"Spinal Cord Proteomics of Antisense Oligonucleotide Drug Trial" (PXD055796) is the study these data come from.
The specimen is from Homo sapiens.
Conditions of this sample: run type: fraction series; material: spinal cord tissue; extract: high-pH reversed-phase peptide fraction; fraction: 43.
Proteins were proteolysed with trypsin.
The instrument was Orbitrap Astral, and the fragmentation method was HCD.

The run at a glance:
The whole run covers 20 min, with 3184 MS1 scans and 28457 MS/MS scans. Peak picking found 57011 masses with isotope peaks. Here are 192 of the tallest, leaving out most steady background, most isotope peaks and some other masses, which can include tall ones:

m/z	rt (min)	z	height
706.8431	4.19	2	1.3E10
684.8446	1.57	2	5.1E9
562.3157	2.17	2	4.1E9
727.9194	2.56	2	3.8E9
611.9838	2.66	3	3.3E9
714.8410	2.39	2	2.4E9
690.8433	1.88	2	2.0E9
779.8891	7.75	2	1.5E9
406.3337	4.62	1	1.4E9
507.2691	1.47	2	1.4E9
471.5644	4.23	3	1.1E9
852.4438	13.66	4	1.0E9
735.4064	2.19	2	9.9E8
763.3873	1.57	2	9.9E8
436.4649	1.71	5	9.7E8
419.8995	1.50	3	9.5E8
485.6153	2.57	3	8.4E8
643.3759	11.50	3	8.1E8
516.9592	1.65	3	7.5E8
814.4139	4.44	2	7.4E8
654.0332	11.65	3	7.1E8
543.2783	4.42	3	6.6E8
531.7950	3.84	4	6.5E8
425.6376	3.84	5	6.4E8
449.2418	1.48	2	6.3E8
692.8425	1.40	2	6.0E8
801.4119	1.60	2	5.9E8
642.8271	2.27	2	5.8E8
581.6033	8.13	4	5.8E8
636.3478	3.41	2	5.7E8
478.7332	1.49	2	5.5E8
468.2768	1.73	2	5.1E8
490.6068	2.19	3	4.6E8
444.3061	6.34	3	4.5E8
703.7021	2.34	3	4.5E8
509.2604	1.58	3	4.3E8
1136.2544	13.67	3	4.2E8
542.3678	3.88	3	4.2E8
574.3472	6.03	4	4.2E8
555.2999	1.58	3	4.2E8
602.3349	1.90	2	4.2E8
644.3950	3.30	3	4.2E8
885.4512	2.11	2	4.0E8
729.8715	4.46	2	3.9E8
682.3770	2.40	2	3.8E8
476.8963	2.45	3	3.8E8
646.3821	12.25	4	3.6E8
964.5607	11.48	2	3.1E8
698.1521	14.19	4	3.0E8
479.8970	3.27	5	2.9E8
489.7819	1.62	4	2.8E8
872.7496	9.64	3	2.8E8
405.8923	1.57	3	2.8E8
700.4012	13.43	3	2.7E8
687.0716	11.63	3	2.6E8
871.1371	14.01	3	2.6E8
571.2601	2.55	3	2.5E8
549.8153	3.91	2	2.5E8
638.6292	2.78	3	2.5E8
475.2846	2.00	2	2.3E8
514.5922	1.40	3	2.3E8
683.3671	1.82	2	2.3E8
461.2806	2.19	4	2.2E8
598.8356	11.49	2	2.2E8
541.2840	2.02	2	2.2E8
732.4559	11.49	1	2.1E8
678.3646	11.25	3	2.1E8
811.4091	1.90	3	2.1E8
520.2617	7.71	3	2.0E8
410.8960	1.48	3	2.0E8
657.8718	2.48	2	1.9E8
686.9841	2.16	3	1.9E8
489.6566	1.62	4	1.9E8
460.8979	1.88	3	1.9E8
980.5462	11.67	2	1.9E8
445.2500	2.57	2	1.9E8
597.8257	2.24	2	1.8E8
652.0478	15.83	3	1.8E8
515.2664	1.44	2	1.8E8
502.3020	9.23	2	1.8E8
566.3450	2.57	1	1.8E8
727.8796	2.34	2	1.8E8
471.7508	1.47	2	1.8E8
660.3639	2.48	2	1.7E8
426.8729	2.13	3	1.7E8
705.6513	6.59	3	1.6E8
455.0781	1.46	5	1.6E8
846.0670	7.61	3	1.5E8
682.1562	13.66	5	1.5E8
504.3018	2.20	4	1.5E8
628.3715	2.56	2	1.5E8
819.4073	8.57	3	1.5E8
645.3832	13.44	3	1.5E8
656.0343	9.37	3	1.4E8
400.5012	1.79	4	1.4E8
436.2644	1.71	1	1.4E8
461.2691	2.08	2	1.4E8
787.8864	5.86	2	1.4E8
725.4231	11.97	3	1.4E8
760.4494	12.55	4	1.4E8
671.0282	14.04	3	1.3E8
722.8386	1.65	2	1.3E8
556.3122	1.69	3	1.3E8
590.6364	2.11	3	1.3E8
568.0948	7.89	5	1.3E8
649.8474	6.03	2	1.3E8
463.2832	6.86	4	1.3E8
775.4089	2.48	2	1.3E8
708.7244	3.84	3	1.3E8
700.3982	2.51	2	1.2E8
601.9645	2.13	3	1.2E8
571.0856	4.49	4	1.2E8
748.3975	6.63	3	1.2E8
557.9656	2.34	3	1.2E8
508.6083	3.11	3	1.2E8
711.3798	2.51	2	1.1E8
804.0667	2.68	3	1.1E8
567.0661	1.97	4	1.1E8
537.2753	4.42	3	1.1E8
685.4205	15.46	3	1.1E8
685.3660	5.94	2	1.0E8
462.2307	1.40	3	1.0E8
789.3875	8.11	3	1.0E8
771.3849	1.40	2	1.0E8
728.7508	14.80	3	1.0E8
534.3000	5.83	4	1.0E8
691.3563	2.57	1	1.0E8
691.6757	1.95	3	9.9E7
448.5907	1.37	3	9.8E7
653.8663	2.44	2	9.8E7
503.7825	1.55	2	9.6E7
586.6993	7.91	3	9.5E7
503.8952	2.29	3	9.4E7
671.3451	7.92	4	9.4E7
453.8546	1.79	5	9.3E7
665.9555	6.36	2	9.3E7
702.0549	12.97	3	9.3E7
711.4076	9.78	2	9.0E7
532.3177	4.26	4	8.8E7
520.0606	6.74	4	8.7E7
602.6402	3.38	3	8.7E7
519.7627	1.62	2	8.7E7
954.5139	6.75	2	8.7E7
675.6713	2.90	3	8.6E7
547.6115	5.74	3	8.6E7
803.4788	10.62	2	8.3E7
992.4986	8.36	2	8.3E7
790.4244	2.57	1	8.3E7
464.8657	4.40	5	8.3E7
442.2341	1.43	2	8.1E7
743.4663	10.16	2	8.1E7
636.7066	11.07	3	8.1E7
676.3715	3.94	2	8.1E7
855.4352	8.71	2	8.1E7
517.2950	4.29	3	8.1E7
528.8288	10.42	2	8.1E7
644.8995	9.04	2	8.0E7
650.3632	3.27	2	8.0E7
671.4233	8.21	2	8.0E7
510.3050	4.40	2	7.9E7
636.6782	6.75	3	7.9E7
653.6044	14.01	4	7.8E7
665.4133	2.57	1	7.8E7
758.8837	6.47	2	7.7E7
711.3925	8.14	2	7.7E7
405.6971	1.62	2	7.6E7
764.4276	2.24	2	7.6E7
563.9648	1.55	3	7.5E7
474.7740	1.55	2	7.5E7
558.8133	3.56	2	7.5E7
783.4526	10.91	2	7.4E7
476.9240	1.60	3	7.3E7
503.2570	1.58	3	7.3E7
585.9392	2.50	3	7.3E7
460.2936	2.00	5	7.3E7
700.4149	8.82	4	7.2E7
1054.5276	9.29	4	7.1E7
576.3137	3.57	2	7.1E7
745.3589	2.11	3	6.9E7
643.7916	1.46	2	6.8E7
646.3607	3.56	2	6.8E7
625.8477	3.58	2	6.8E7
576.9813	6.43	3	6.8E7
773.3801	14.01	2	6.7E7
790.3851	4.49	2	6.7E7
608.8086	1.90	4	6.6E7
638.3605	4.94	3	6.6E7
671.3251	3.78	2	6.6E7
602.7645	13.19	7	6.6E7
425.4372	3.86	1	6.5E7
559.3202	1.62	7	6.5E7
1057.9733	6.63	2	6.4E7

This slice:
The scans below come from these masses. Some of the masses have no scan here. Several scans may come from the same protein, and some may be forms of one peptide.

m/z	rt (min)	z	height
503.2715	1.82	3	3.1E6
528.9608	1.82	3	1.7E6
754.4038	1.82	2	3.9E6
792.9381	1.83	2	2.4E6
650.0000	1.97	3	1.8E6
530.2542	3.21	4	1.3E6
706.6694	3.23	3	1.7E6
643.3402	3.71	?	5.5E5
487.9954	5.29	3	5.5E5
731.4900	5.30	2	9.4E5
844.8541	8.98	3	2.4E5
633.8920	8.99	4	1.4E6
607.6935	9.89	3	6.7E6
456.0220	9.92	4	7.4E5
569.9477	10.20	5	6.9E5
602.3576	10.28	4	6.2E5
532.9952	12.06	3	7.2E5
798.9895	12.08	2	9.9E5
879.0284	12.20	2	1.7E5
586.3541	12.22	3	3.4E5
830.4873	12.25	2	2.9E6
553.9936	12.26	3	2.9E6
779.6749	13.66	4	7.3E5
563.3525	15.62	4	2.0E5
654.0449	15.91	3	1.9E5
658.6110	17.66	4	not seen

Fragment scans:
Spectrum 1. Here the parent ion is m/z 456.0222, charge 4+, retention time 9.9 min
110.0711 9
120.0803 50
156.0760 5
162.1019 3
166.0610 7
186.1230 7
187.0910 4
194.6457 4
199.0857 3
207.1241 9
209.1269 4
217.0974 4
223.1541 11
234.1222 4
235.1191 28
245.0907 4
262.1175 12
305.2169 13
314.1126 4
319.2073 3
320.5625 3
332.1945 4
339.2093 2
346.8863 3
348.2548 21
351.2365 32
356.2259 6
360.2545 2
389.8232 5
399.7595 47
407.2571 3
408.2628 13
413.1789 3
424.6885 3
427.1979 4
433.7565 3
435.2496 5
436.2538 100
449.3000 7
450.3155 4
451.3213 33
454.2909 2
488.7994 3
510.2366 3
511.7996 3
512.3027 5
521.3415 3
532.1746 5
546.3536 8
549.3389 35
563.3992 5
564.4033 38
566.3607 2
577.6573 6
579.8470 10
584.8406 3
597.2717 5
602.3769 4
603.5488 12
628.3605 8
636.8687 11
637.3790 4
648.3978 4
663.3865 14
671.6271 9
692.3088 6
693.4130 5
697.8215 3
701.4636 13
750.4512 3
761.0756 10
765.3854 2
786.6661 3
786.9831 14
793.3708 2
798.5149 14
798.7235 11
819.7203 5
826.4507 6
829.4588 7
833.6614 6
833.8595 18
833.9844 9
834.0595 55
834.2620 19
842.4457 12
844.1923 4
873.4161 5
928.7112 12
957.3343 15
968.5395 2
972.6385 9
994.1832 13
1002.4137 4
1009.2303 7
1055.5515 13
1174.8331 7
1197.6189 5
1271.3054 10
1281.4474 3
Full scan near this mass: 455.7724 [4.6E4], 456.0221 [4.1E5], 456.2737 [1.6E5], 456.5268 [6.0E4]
Interpreted peaks: y1 +K[TMTpro] (451.3213), y2 +I (564.4033), y3 +H (701.4636), y3++ (351.2365), y4 +P (798.5149), y4++ (399.7595), y5++ +V (449.3000), y7++ +FN (579.8470), y8++ +N (636.8687), y9++ +L (693.4130), b1 +[TMTpro]-M (436.2538), b2 +L (549.3389), b3 +N (663.3865), y8-NH3++ (628.3605), a1 (408.2628), a2 (521.3415), PH-CO internal (207.1241), NF-CO internal (234.1222), PH internal (235.1191), NF internal (262.1175), immonium H (110.0711), immonium F (120.0803), cleaved tag (305.2169)
Peptide: [TMTpro]-MLNFNVPHIK[TMTpro] (confident, 99%)
Source protein: Sec1 family domain-containing protein 1 (SCFD1, Q8WVM8)

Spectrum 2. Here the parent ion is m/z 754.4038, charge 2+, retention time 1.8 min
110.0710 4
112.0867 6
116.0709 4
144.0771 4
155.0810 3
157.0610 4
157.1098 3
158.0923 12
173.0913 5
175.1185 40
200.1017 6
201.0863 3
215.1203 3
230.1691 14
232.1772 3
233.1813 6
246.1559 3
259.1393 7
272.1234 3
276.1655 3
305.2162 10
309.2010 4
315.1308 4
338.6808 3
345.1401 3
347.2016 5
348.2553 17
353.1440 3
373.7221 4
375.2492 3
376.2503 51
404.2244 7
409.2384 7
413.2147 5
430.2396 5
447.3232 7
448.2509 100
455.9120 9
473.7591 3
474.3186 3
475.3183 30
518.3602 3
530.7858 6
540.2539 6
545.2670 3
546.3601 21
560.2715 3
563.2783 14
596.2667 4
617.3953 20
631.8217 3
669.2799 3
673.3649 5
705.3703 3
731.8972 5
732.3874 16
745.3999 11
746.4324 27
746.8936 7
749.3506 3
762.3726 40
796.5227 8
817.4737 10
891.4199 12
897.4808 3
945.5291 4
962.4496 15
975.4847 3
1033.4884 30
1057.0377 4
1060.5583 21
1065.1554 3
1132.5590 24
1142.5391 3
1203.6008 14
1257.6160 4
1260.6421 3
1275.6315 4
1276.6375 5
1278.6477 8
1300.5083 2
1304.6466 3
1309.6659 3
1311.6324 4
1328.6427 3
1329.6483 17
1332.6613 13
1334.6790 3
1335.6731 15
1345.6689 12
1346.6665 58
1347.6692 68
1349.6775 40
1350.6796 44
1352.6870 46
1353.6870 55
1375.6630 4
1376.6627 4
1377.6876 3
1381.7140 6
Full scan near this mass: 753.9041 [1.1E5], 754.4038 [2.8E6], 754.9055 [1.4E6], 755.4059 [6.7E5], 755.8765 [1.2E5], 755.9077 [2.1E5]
Interpreted peaks: y1 +R (175.1185), y2 +T (276.1655), y3 +A (347.2016), y4 +T (448.2509), y5 +D (563.2783), y7 +AQ (762.3726), y8 +E (891.4199), y9 +A (962.4496), y10 +A (1033.4884), y11 +V (1132.5590), b1 +[TMTpro]-A (376.2503), b2 +V (475.3183), b3 +A (546.3601), b4 +A (617.3953), b5 +E (746.4324), b6 +A (817.4737), b7 +Q (945.5291), b8 +D (1060.5583), y1-H2O (157.1098), y1-NH3 (158.0923), y2-NH3 (259.1393), y4-H2O (430.2396), y5-H2O (545.2670), a1 (348.2553), a2 (447.3232), a3 (518.3602), precursor-H2O++ (745.3999), TA-H2O internal (155.0810), TA internal (173.0913), AQ internal (200.1017), AE internal (201.0863), AAE internal (272.1234), AQD internal (315.1308), QDT internal (345.1401), immonium R-NH3 (112.0867), cleaved tag (305.2162)
Peptide: [TMTpro]-AVAAEAQDTATR (confident, 99%)
Source protein: Laminin subunit alpha-5 (LAMA5, O15230)

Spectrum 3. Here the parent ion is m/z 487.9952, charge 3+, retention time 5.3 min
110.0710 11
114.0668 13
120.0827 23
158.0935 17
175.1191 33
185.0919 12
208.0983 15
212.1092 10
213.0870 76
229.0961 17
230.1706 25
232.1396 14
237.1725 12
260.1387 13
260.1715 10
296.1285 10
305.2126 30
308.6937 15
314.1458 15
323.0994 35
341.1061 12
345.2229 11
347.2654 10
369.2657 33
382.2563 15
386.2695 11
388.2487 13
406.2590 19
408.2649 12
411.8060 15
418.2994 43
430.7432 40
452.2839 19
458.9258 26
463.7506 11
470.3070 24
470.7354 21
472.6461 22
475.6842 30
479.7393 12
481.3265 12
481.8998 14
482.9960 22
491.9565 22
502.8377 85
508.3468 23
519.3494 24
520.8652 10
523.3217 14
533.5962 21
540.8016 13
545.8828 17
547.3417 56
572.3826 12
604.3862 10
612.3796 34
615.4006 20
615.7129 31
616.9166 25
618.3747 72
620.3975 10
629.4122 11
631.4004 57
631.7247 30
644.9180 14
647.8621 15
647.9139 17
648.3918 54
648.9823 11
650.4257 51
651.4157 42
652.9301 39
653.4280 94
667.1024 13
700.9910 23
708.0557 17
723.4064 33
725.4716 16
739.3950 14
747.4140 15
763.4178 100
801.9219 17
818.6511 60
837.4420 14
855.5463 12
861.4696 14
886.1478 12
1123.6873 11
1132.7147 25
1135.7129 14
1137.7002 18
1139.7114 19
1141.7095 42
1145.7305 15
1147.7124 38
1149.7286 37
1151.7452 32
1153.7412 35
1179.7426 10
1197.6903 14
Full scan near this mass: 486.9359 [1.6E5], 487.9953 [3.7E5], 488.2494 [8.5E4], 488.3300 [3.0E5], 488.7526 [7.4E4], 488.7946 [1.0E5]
Interpreted peaks: y1 +R (175.1191), y2 +G (232.1396), y3 +I (345.2229), y6 +PGI (612.3796), y7 +L (725.4716), b1++ +[TMTpro]-K[TMTpro] (369.2657), b4++ +LPG (502.8377), y1-NH3 (158.0935), cleaved tag (305.2126)
Peptide: [TMTpro]-K[TMTpro]LPGIIGR (probable, 90%)
Source protein: Histamine N-methyltransferase (HNMT, P50135)

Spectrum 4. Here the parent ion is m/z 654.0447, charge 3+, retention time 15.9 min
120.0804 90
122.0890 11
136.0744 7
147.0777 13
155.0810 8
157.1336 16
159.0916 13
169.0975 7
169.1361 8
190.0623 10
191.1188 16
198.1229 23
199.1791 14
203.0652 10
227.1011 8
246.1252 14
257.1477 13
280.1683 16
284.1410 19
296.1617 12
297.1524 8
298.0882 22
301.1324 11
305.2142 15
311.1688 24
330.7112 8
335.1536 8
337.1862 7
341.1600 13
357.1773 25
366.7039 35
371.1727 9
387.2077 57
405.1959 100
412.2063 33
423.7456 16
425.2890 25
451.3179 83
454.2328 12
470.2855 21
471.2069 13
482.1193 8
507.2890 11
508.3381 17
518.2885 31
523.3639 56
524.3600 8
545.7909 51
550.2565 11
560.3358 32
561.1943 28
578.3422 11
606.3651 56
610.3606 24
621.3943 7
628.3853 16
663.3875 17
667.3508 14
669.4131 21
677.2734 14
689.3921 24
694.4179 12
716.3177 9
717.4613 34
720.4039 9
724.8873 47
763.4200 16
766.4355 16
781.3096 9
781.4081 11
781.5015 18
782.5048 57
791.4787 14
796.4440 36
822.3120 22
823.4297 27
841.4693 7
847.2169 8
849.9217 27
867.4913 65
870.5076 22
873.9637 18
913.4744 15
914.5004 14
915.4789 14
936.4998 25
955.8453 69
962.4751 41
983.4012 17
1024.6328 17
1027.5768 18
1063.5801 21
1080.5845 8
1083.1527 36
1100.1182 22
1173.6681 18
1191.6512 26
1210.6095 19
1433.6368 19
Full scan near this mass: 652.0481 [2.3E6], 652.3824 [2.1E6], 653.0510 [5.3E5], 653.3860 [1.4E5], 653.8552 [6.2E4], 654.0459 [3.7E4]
Interpreted peaks: y1 +K[TMTpro] (451.3179), y3 +AF (669.4131), y4 +L (782.5048), y6 +LE (1024.6328), b2 +[TMTpro]-MA (507.2890), b3 +V (606.3651), b4 +G (663.3875), b6 +C[Carbamidomethyl]L (936.4998), immonium F (120.0804), cleaved tag (305.2142)
Peptide: [TMTpro]-MAVGC[Carbamidomethyl]LLELAFK[TMTpro] (confident, 98%)
Source protein: Histone deacetylase 5 (HDAC5, Q9UQL6)

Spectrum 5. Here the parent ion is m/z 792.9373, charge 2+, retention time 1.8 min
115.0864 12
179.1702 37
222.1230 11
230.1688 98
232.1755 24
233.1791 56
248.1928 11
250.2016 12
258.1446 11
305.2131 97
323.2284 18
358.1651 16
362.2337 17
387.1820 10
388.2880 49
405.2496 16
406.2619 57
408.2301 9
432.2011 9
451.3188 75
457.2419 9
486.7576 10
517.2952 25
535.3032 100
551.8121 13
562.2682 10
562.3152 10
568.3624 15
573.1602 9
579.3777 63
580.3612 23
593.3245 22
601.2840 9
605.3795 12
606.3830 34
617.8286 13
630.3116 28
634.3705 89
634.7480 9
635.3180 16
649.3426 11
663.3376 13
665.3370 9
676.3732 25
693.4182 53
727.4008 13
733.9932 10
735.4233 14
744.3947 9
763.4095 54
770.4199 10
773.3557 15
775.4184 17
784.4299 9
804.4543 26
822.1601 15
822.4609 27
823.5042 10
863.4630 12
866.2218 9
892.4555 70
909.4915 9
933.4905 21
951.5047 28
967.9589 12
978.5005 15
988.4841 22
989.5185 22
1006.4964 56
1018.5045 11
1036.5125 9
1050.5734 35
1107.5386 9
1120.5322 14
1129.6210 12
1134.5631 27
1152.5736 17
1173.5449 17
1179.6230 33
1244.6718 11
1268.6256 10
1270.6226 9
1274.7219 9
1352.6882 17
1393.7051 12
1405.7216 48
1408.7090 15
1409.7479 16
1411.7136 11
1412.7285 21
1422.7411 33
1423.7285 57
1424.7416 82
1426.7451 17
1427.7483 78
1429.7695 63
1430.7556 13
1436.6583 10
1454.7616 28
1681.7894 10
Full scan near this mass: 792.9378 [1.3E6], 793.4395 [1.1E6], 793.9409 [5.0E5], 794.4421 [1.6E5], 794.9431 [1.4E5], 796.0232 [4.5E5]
Interpreted peaks: y1 +K[TMTpro] (451.3188), y2 +Q (579.3777), y3 +N (693.4182), y4 +E (822.4609), y5 +E (951.5047), y6 +V (1050.5734), y7 +E (1179.6230), b1 +[TMTpro]-T (406.2619), b2 +E (535.3032), b3 +V (634.3705), b4 +E (763.4095), b5 +E (892.4555), b6 +N (1006.4964), b7 +Q (1134.5631), y4-H2O (804.4543), y5-H2O (933.4905), b2-H2O (517.2952), b6-H2O (988.4841), a4 (735.4233), a6 (978.5005), precursor-NH3++ (784.4299), cleaved tag (305.2131)
Peptide: [TMTpro]-TEVEENQK[TMTpro] (confident, 99%)
Source protein: UDP-glucose:glycoprotein glucosyltransferase 1 (UGGT1, Q9NYU2)

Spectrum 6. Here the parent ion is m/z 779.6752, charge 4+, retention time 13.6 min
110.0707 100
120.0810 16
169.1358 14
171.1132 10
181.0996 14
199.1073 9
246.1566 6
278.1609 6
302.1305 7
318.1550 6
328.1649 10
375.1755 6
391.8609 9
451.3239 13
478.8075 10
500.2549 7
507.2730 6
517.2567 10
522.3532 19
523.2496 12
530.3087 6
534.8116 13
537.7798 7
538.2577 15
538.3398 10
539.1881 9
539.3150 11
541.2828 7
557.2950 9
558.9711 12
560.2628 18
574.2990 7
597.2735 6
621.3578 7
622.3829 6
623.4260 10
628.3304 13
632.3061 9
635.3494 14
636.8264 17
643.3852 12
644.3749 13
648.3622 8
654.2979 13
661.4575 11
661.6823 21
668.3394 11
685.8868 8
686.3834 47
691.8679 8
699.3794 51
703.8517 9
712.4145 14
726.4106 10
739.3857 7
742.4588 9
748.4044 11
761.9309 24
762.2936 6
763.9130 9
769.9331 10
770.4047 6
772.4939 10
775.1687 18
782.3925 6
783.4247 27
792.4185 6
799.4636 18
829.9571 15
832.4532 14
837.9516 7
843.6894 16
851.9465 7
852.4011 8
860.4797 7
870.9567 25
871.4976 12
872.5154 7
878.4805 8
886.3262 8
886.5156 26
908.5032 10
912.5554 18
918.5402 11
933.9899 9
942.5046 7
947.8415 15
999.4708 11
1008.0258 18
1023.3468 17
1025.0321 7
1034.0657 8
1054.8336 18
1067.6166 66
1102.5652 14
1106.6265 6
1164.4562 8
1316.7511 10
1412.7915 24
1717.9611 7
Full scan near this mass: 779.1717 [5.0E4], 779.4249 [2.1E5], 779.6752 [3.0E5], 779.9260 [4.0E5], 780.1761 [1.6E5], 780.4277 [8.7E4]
Interpreted peaks: y5 (530.3087), y6 +L (643.3852), y7 +V (742.4588), y8 +E (871.4976), y10 +PV (1067.6166), y13 +PTF (1412.7915), y16 +PAH (1717.9611), b2 +[TMTpro]-YA (539.3150), b3 +F (686.3834), b4 +L (799.4636), b5 +L (912.5554), b7 +HG (1106.6265), b8++ +Y (635.3494), b9++ +Q (699.3794), b11++ +PA (783.4247), b12++ +H (851.9465), y19-NH3++ (1025.0321), b10-NH3++ (739.3857), b14-NH3++ (942.5046), precursor-NH3++++ (775.1687), immonium H (110.0707), immonium F (120.0810)
Peptide: [TMTpro]-YAFLLHGYQPAHPTFPVEVLINAGR as its M+1 isotope (confident, 99%)
Source protein: Laminin subunit alpha-5 (LAMA5, O15230)

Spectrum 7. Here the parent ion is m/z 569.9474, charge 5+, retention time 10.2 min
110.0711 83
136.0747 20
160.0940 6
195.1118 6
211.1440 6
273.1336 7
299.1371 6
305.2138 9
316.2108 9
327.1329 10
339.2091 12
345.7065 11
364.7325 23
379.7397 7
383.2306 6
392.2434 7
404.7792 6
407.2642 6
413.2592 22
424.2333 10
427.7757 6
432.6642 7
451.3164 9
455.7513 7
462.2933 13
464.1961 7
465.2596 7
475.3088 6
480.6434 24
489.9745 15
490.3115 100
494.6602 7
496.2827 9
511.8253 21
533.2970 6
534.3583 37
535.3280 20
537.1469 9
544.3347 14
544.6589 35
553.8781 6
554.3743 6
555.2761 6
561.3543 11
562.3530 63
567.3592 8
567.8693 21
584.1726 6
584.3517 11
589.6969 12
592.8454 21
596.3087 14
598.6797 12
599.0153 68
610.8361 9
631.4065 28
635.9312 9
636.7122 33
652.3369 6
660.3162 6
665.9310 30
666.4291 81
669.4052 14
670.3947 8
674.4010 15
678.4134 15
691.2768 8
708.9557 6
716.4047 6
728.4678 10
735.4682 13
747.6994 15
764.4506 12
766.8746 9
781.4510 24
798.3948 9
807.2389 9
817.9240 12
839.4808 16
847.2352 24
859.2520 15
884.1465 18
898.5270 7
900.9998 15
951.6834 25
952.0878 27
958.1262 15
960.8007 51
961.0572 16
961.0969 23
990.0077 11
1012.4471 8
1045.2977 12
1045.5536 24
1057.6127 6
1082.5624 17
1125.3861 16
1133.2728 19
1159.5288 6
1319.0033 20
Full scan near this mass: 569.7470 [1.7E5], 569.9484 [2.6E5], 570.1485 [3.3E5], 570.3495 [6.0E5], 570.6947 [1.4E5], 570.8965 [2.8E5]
Interpreted peaks: y1 +K[TMTpro] (451.3164), y2 +T[Dehydrated] (534.3583), y3 +P (631.4065), y3++ (316.2108), y4 +P (728.4678), y4++ (364.7325), y5++ +P (413.2592), b2++ +[TMTpro]-K[TMTpro]A (404.7792), b3++ +D (462.2933), b4++ +V (511.8253), b7++ +IPV (666.4291), b8+++ +H (490.3115), b9+++ +Y (544.6589), b10+++ +Y (599.0153), b11+++ +L (636.7122), b12+++ +I (674.4010), PVHYY internal (660.3162), immonium H (110.0711), immonium Y (136.0747), cleaved tag (305.2138)
Peptide: [TMTpro]-K[TMTpro]ADVIPVHYYLIPPPT[Dehydrated]K[TMTpro] (probable, 90%)
Source protein: Tripeptidyl-peptidase 2 (TPP2, P29144)

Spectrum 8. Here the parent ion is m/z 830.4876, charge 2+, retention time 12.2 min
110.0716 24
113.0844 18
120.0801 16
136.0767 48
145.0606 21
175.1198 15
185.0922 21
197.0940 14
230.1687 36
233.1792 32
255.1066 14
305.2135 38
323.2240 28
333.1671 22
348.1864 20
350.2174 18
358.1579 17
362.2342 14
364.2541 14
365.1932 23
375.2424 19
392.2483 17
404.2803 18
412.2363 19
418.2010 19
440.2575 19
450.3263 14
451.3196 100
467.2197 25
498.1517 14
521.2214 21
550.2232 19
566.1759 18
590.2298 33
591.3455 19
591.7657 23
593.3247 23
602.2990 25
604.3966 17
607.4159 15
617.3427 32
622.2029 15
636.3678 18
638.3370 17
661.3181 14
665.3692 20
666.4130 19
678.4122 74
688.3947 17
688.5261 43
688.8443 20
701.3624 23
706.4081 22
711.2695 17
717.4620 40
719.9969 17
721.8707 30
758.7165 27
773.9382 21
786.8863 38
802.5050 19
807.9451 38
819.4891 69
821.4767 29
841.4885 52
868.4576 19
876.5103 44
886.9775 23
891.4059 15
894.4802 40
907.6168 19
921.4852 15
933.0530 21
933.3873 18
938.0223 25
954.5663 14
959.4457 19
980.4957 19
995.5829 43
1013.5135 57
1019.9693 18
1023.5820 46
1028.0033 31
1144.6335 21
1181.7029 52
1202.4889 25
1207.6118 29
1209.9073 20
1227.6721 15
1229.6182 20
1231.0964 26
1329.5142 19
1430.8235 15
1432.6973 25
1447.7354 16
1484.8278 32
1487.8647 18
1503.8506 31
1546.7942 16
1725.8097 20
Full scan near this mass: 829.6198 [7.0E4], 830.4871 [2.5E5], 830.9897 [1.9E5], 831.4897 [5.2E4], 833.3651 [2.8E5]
Interpreted peaks: y1 +K[TMTpro] (451.3196), y4 +GFW (841.4885), y5 +L (954.5663), y8 +GGL (1181.7029), y8++ (591.3455), b1 +[TMTpro]-S (392.2483), b4 +SGG (593.3247), b5 +L (706.4081), b6 +L (819.4891), b7 +G (876.5103), b8 +F (1023.5820), b5-H2O (688.3947), a1 (364.2541), a5 (678.4122), a8 (995.5829), precursor-H2O++ (821.4767), immonium F (120.0801), cleaved tag (305.2135)
Peptide: [TMTpro]-SSGGLLGFWK[TMTpro] (confident, 99%)
Source protein: Pleckstrin homology domain-containing family O member 2 (PLEKHO2, Q8TD55)

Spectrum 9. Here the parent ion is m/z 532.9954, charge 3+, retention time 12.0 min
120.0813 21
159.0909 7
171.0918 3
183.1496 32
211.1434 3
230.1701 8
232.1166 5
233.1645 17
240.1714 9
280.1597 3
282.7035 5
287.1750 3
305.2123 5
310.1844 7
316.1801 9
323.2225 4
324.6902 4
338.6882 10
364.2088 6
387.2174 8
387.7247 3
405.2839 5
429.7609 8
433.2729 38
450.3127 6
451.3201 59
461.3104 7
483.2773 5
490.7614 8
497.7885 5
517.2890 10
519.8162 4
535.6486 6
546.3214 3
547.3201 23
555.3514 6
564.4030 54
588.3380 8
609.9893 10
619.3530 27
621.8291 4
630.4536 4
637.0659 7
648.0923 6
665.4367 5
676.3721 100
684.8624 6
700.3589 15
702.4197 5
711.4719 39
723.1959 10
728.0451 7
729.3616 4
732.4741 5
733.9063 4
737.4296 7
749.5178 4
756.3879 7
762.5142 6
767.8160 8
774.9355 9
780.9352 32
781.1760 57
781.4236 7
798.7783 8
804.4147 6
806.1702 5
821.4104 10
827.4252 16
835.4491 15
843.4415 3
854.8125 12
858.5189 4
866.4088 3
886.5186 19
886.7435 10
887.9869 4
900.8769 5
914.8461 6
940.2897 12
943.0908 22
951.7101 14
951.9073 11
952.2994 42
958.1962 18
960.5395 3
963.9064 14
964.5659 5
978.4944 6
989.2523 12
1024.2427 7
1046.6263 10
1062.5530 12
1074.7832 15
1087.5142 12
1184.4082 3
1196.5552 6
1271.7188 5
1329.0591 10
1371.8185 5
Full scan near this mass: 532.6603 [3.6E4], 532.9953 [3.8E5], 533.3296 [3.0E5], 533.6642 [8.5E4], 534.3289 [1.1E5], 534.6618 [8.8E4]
Interpreted peaks: y1 +K[TMTpro] (451.3201), y2 +L (564.4030), y2++ (282.7035), y3 +F (711.4719), y5++ +PI (461.3104), b1 +[TMTpro]-Q (433.2729), b2 +W (619.3530), b3 +G (676.3721), b5 +PI (886.5186), a5 (858.5189), immonium F (120.0813), immonium W (159.0909), cleaved tag (305.2123)
Peptide: [TMTpro]-QWGPIFLK[TMTpro] (confident, 99%)
Source protein: Stonin-1 (STON1, Q9Y6Q2)

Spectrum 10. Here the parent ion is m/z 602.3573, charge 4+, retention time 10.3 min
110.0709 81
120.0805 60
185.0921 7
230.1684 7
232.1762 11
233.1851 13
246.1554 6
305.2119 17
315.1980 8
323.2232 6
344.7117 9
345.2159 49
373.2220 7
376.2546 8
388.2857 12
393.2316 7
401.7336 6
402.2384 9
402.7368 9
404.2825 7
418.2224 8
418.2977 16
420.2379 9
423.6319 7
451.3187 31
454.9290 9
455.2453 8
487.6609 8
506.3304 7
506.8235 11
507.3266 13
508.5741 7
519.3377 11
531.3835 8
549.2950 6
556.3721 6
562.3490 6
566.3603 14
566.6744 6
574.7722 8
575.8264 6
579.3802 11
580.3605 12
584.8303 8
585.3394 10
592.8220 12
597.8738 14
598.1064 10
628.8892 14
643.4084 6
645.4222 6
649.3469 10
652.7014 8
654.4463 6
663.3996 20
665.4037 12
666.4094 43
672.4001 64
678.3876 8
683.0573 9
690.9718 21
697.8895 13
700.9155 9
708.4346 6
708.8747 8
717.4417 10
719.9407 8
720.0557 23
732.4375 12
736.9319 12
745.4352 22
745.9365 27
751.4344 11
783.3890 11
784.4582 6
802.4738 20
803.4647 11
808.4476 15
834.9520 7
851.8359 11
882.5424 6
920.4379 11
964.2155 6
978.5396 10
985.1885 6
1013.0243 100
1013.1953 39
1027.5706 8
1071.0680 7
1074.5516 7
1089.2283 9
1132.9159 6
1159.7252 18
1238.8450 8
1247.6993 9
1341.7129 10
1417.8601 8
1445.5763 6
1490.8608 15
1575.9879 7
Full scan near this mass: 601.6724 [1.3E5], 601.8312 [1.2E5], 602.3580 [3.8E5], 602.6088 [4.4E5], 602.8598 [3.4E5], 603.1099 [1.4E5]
Interpreted peaks: y1 +K[TMTpro] (451.3187), y2 +Q (579.3802), y3 +S (666.4094), y4 +H (803.4647), y4++ (402.2384), y7++ +SFI (575.8264), y8 +P (1247.6993), y9++ +F (697.8895), b1 +[TMTpro]-I (418.2977), b3++ +RD (345.2159), b6++ +PIL (506.8235), b7 +F (1159.7252), b7++ (580.3605), b8++ +P (628.8892), b9++ +S (672.4001), b10 +F (1490.8608), b10++ (745.9365), b11++ +I (802.4738), b14++ +HSQ (978.5396), b14+++ (652.7014), y2-NH3 (562.3490), y4-H2O++ (393.2316), y10-H2O++ (745.4352), b5-NH3 (882.5424), b9-H2O++ (663.3996), b10-H2O++ (736.9319), precursor-NH3++++ (598.1064), PS internal (185.0921), immonium H (110.0709), immonium F (120.0805), cleaved tag (305.2119), y4++ 13C (402.7368), b6++ 13C (507.3266)
Peptide: [TMTpro]-IRDPILFPSFIHSQK[TMTpro] (confident, 99%)
Source protein: Catalase (CAT, P04040)

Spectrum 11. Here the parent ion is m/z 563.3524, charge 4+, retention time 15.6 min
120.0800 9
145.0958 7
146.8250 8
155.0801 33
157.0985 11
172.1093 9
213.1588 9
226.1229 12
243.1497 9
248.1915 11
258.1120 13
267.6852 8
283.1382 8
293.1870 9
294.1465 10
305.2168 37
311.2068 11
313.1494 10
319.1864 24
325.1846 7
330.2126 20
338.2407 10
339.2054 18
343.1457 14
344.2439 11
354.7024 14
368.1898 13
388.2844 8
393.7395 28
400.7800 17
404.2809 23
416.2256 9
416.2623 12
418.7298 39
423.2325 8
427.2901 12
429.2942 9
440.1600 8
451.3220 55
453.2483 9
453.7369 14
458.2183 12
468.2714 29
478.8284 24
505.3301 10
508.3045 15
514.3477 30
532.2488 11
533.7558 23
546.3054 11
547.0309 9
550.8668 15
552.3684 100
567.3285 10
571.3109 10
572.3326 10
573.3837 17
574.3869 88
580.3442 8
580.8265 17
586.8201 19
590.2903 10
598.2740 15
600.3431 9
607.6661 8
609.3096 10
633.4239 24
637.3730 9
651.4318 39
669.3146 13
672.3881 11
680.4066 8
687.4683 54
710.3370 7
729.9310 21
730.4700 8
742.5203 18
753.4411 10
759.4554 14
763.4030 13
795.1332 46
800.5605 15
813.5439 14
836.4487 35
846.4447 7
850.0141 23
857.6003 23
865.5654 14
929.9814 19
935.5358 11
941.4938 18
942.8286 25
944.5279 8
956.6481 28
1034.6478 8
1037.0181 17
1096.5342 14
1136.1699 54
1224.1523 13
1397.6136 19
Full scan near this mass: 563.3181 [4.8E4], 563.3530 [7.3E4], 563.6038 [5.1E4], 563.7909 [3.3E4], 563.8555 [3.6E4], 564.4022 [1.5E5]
Interpreted peaks: y1 +K[TMTpro] (451.3220), y2 +T (552.3684), y3 +V (651.4318), y5 +TL (865.5654), b1 +[TMTpro]-V (404.2809), b3 +VA (574.3869), b4 +L (687.4683), b5 +I (800.5605), b7 +GV (956.6481), y2-H2O++ (267.6852), y3-H2O (633.4239)
Peptide: [TMTpro]-VVALIGVATAADTLVTK[TMTpro] (confident, 99%)
Source protein: Palmitoyl-protein thioesterase ABHD10, mitochondrial (ABHD10, Q9NUJ1)

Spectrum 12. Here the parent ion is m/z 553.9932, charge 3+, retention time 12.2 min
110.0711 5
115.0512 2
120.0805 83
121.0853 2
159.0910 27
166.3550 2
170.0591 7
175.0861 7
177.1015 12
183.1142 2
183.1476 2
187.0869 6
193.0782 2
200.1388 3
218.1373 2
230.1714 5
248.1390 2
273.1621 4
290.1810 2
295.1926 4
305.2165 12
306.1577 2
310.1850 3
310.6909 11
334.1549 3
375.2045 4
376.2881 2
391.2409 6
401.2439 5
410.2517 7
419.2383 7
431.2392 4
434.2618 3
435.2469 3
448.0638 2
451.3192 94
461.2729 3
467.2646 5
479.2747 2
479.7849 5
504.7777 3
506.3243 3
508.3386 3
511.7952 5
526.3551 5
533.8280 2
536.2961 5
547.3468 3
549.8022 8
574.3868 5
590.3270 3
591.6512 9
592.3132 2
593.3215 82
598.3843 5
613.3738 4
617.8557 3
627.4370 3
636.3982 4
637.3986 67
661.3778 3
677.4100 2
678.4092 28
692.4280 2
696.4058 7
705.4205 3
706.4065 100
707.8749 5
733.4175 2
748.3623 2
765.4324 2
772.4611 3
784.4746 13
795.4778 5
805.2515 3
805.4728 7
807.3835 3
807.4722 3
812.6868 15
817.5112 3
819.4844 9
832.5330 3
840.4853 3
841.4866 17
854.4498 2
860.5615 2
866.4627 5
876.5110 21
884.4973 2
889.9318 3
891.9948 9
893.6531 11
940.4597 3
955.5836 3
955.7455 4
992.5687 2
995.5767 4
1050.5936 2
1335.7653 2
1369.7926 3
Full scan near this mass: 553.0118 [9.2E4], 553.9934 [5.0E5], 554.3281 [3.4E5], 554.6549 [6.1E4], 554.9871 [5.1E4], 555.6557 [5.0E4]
Same neutral mass as scan 8, in a different charge state and at about the same time. Shared peaks include that scan's b4, b5, b6, b7, y1 and y4.
Interpreted peaks: y1 +K[TMTpro] (451.3192), y2 +W (637.3986), y3 +F (784.4746), y4 +G (841.4866), b2 +[TMTpro]-SS (479.2747), b3 +G (536.2961), b4 +G (593.3215), b5 +L (706.4065), b6 +L (819.4844), b7 +G (876.5110), y2-NH3++ (310.6909), b2-H2O (461.2729), a5 (678.4092), GG internal (115.0512), FW-CO internal (306.1577), FW internal (334.1549), immonium F (120.0805), immonium W (159.0910), cleaved tag (305.2165), immonium F 13C (121.0853)
Peptide: [TMTpro]-SSGGLLGFWK[TMTpro] (confident, 99%)
Source protein: Pleckstrin homology domain-containing family O member 2 (PLEKHO2, Q8TD55)

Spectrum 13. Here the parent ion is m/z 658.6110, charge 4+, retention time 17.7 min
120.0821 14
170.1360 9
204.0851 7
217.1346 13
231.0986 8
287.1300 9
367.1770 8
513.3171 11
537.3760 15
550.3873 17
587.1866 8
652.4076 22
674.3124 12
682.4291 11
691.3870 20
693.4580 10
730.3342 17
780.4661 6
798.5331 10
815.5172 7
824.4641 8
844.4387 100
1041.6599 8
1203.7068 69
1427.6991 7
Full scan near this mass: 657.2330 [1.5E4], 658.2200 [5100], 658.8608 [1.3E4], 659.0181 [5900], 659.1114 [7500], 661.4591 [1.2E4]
Interpreted peaks: none
Peptide: unidentified

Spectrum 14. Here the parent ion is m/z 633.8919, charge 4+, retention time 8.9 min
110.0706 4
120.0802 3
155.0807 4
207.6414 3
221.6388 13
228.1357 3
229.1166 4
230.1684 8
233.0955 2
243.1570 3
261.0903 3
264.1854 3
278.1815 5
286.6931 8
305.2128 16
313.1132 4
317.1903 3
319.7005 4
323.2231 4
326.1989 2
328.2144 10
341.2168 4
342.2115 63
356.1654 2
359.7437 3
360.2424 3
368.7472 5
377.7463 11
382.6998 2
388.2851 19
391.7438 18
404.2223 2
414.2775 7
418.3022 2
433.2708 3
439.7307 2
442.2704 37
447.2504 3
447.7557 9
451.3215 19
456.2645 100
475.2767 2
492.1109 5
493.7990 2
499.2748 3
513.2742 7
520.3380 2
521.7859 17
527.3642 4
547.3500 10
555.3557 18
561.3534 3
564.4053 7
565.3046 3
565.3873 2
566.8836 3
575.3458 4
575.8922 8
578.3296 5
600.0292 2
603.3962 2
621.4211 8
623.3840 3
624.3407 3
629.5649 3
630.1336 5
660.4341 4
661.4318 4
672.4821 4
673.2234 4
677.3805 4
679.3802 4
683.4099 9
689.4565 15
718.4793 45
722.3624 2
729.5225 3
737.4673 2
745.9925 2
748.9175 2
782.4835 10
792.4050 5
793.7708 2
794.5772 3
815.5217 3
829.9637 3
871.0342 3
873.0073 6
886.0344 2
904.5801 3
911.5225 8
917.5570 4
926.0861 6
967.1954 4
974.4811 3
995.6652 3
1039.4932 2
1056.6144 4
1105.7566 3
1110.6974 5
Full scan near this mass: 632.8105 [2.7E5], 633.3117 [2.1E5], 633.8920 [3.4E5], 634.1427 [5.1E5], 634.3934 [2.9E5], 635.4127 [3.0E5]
Interpreted peaks: y1 +K[TMTpro] (451.3215), y2 +L (564.4053), y3 +G (621.4211), y4 +P (718.4793), y4++ (359.7437), y5++ +K[TMTpro] (575.8922), y7++ +LN (689.4565), y8++ +I (745.9925), b1 +[TMTpro]-H (442.2704), b1++ (221.6388), b2 +L (555.3557), b2++ (278.1815), b3 +Q (683.4099), b3++ (342.2115), b4 +V (782.4835), b4++ (391.7438), b5 +E (911.5225), b5++ (456.2645), b6++ +M (521.7859), b7++ +I (578.3296), b5-NH3++ (447.7557), b6-NH3++ (513.2742), a1 (414.2775), a2 (527.3642), PG internal (155.0807), QV internal (228.1357), VE internal (229.1166), EM-CO internal (233.0955), EM internal (261.0903), LQV internal (341.2168), NK[TMTpro] internal (547.3500), LNK[TMTpro] internal (660.4341), immonium H (110.0706), cleaved tag (305.2128)
Peptide: [TMTpro]-HLQVEMILNK[TMTpro]PGLK[TMTpro] (confident, 99%)
Source protein: Aldo-keto reductase family 1 member B1 (AKR1B1, P15121)

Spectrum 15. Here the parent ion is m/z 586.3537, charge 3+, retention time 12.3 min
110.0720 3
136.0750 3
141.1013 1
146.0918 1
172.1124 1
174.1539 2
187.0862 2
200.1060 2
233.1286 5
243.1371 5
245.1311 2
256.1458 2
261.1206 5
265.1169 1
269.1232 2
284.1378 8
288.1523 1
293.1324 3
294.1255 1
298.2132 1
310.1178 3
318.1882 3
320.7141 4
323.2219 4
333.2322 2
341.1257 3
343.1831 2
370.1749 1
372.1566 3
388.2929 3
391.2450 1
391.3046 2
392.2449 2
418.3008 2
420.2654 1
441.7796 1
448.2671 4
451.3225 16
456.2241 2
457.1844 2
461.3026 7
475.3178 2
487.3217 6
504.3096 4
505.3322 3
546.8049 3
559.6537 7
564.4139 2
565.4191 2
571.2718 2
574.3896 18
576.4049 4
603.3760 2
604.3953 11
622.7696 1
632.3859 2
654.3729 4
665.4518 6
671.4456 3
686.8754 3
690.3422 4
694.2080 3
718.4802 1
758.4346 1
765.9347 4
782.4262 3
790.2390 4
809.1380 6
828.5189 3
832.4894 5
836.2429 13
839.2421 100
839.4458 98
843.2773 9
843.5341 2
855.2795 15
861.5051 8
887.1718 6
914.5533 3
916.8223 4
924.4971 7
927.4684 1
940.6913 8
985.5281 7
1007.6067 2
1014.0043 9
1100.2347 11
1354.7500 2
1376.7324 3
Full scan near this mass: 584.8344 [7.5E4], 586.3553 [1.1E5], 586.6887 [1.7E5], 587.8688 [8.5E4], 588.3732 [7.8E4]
Interpreted peaks: y1 +K[TMTpro] (451.3225), y2 +L (564.4139), y3 +T (665.4518), y3++ (333.2322), y4 +Y (828.5189), b1 +[TMTpro]-L (418.3008), b2 +S (505.3322), b3 +V (604.3953), b5 +PM (832.4894), b2-H2O (487.3217), a3 (576.4049), immonium Y (136.0750)
Peptide: [TMTpro]-LSVPMPYTLK[TMTpro] (probable, 90%)
Source protein: Neutrophil cytosol factor 2 (NCF2, P19878)

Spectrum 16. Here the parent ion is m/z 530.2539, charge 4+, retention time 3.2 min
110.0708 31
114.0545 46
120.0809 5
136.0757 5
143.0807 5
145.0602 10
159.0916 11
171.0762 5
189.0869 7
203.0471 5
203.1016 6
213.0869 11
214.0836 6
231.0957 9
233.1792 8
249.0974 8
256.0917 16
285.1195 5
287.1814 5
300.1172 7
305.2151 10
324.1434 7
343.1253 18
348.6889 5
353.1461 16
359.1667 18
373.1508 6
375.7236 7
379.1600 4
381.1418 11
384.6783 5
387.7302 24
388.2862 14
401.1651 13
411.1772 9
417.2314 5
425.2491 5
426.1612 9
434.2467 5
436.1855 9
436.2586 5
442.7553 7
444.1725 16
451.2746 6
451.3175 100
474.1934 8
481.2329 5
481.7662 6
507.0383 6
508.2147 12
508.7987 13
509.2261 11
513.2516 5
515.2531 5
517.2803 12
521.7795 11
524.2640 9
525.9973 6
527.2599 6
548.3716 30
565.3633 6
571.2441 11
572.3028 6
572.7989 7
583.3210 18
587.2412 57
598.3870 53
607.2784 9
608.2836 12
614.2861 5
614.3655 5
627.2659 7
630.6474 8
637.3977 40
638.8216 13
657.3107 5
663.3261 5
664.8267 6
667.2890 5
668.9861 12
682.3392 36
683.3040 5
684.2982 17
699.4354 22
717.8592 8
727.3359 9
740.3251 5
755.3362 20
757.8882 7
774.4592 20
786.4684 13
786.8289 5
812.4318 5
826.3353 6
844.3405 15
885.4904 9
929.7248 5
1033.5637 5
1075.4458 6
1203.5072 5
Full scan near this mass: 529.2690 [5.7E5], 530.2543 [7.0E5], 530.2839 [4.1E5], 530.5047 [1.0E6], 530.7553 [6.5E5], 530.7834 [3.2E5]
Interpreted peaks: y1 +K[TMTpro] (451.3175), y2 +W (637.3977), y3 +H (774.4592), y3++ (387.7302), y5 +MQ (1033.5637), y5++ (517.2803), y7++ +DQ (638.8216), y8++ +S (682.3392), y9++ +A (717.8592), y13+++ (630.6474), y14+++ +D (668.9861), b1 +[Acetyl]-A (114.0545), b5 (587.2412), b6 +P (684.2982), b7 +A (755.3362), y4-NH3 (885.4904), y6-NH3++ (572.7989), b5-H2O++ (285.1195), a7 (727.3359), precursor-NH3++++ (525.9973), DP internal (213.0869), HW internal (324.1434), DSR internal (359.1667), DSRD internal (474.1934), immonium H (110.0708), immonium W (159.0916), cleaved tag (305.2151)
Peptide: [Acetyl]-ADSRDPASDQMQHWK[TMTpro] (confident, 99%)
Source protein: Catalase (CAT, P04040)

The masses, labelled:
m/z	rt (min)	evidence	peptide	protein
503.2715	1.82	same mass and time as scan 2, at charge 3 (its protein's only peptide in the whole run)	[TMTpro]-AVAAEAQDTATR	LAMA5 (rests on one peptide)
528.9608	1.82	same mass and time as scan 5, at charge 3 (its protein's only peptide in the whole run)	[TMTpro]-TEVEENQK[TMTpro]	UGGT1 (rests on one peptide)
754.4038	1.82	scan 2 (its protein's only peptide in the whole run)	[TMTpro]-AVAAEAQDTATR	LAMA5 (rests on one peptide)
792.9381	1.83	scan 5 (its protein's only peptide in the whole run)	[TMTpro]-TEVEENQK[TMTpro]	UGGT1 (rests on one peptide)
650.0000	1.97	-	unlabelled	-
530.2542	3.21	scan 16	[Acetyl]-ADSRDPASDQMQHWK[TMTpro]	CAT
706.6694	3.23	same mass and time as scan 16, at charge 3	[Acetyl]-ADSRDPASDQMQHWK[TMTpro]	CAT
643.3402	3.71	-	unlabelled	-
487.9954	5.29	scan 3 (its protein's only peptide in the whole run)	[TMTpro]-K[TMTpro]LPGIIGR	HNMT (rests on one peptide)
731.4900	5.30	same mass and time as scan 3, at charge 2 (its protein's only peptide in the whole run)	[TMTpro]-K[TMTpro]LPGIIGR	HNMT (rests on one peptide)
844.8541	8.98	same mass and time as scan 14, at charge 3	[TMTpro]-HLQVEMILNK[TMTpro]PGLK[TMTpro]	AKR1B1
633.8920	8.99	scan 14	[TMTpro]-HLQVEMILNK[TMTpro]PGLK[TMTpro]	AKR1B1
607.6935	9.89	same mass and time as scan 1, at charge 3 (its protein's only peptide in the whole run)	[TMTpro]-MLNFNVPHIK[TMTpro]	SCFD1 (rests on one peptide)
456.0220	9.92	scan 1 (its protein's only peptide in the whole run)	[TMTpro]-MLNFNVPHIK[TMTpro]	SCFD1 (rests on one peptide)
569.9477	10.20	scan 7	[TMTpro]-K[TMTpro]ADVIPVHYYLIPPPT[Dehydrated]K[TMTpro]	TPP2
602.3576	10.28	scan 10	[TMTpro]-IRDPILFPSFIHSQK[TMTpro]	CAT
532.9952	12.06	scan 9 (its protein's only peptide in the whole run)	[TMTpro]-QWGPIFLK[TMTpro]	STON1 (rests on one peptide)
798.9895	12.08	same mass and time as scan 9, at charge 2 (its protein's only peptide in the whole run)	[TMTpro]-QWGPIFLK[TMTpro]	STON1 (rests on one peptide)
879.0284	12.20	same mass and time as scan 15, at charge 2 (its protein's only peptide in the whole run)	[TMTpro]-LSVPMPYTLK[TMTpro]	NCF2 (rests on one peptide)
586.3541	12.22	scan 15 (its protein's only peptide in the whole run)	[TMTpro]-LSVPMPYTLK[TMTpro]	NCF2 (rests on one peptide)
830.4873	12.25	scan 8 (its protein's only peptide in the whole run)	[TMTpro]-SSGGLLGFWK[TMTpro]	PLEKHO2 (rests on one peptide)
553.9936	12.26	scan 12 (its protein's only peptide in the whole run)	[TMTpro]-SSGGLLGFWK[TMTpro]	PLEKHO2 (rests on one peptide)
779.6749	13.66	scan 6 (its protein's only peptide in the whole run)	[TMTpro]-YAFLLHGYQPAHPTFPVEVLINAGR as its M+1 isotope	LAMA5 (rests on one peptide)
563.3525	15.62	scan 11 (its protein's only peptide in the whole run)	[TMTpro]-VVALIGVATAADTLVTK[TMTpro]	ABHD10 (rests on one peptide)
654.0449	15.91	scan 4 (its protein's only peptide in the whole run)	[TMTpro]-MAVGC[Carbamidomethyl]LLELAFK[TMTpro]	HDAC5 (rests on one peptide)
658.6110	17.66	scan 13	unlabelled	-

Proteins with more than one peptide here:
- Scans 2 and 6: 2 peptides of Laminin subunit alpha-5 (LAMA5, O15230). These scans cover residues 1299-1323 and 2634-2645 of its 3695 residues.
- Scans 10 and 16: 2 peptides of Catalase (CAT, P04040). These scans cover residues 2-16 and 155-169 of its 527 residues.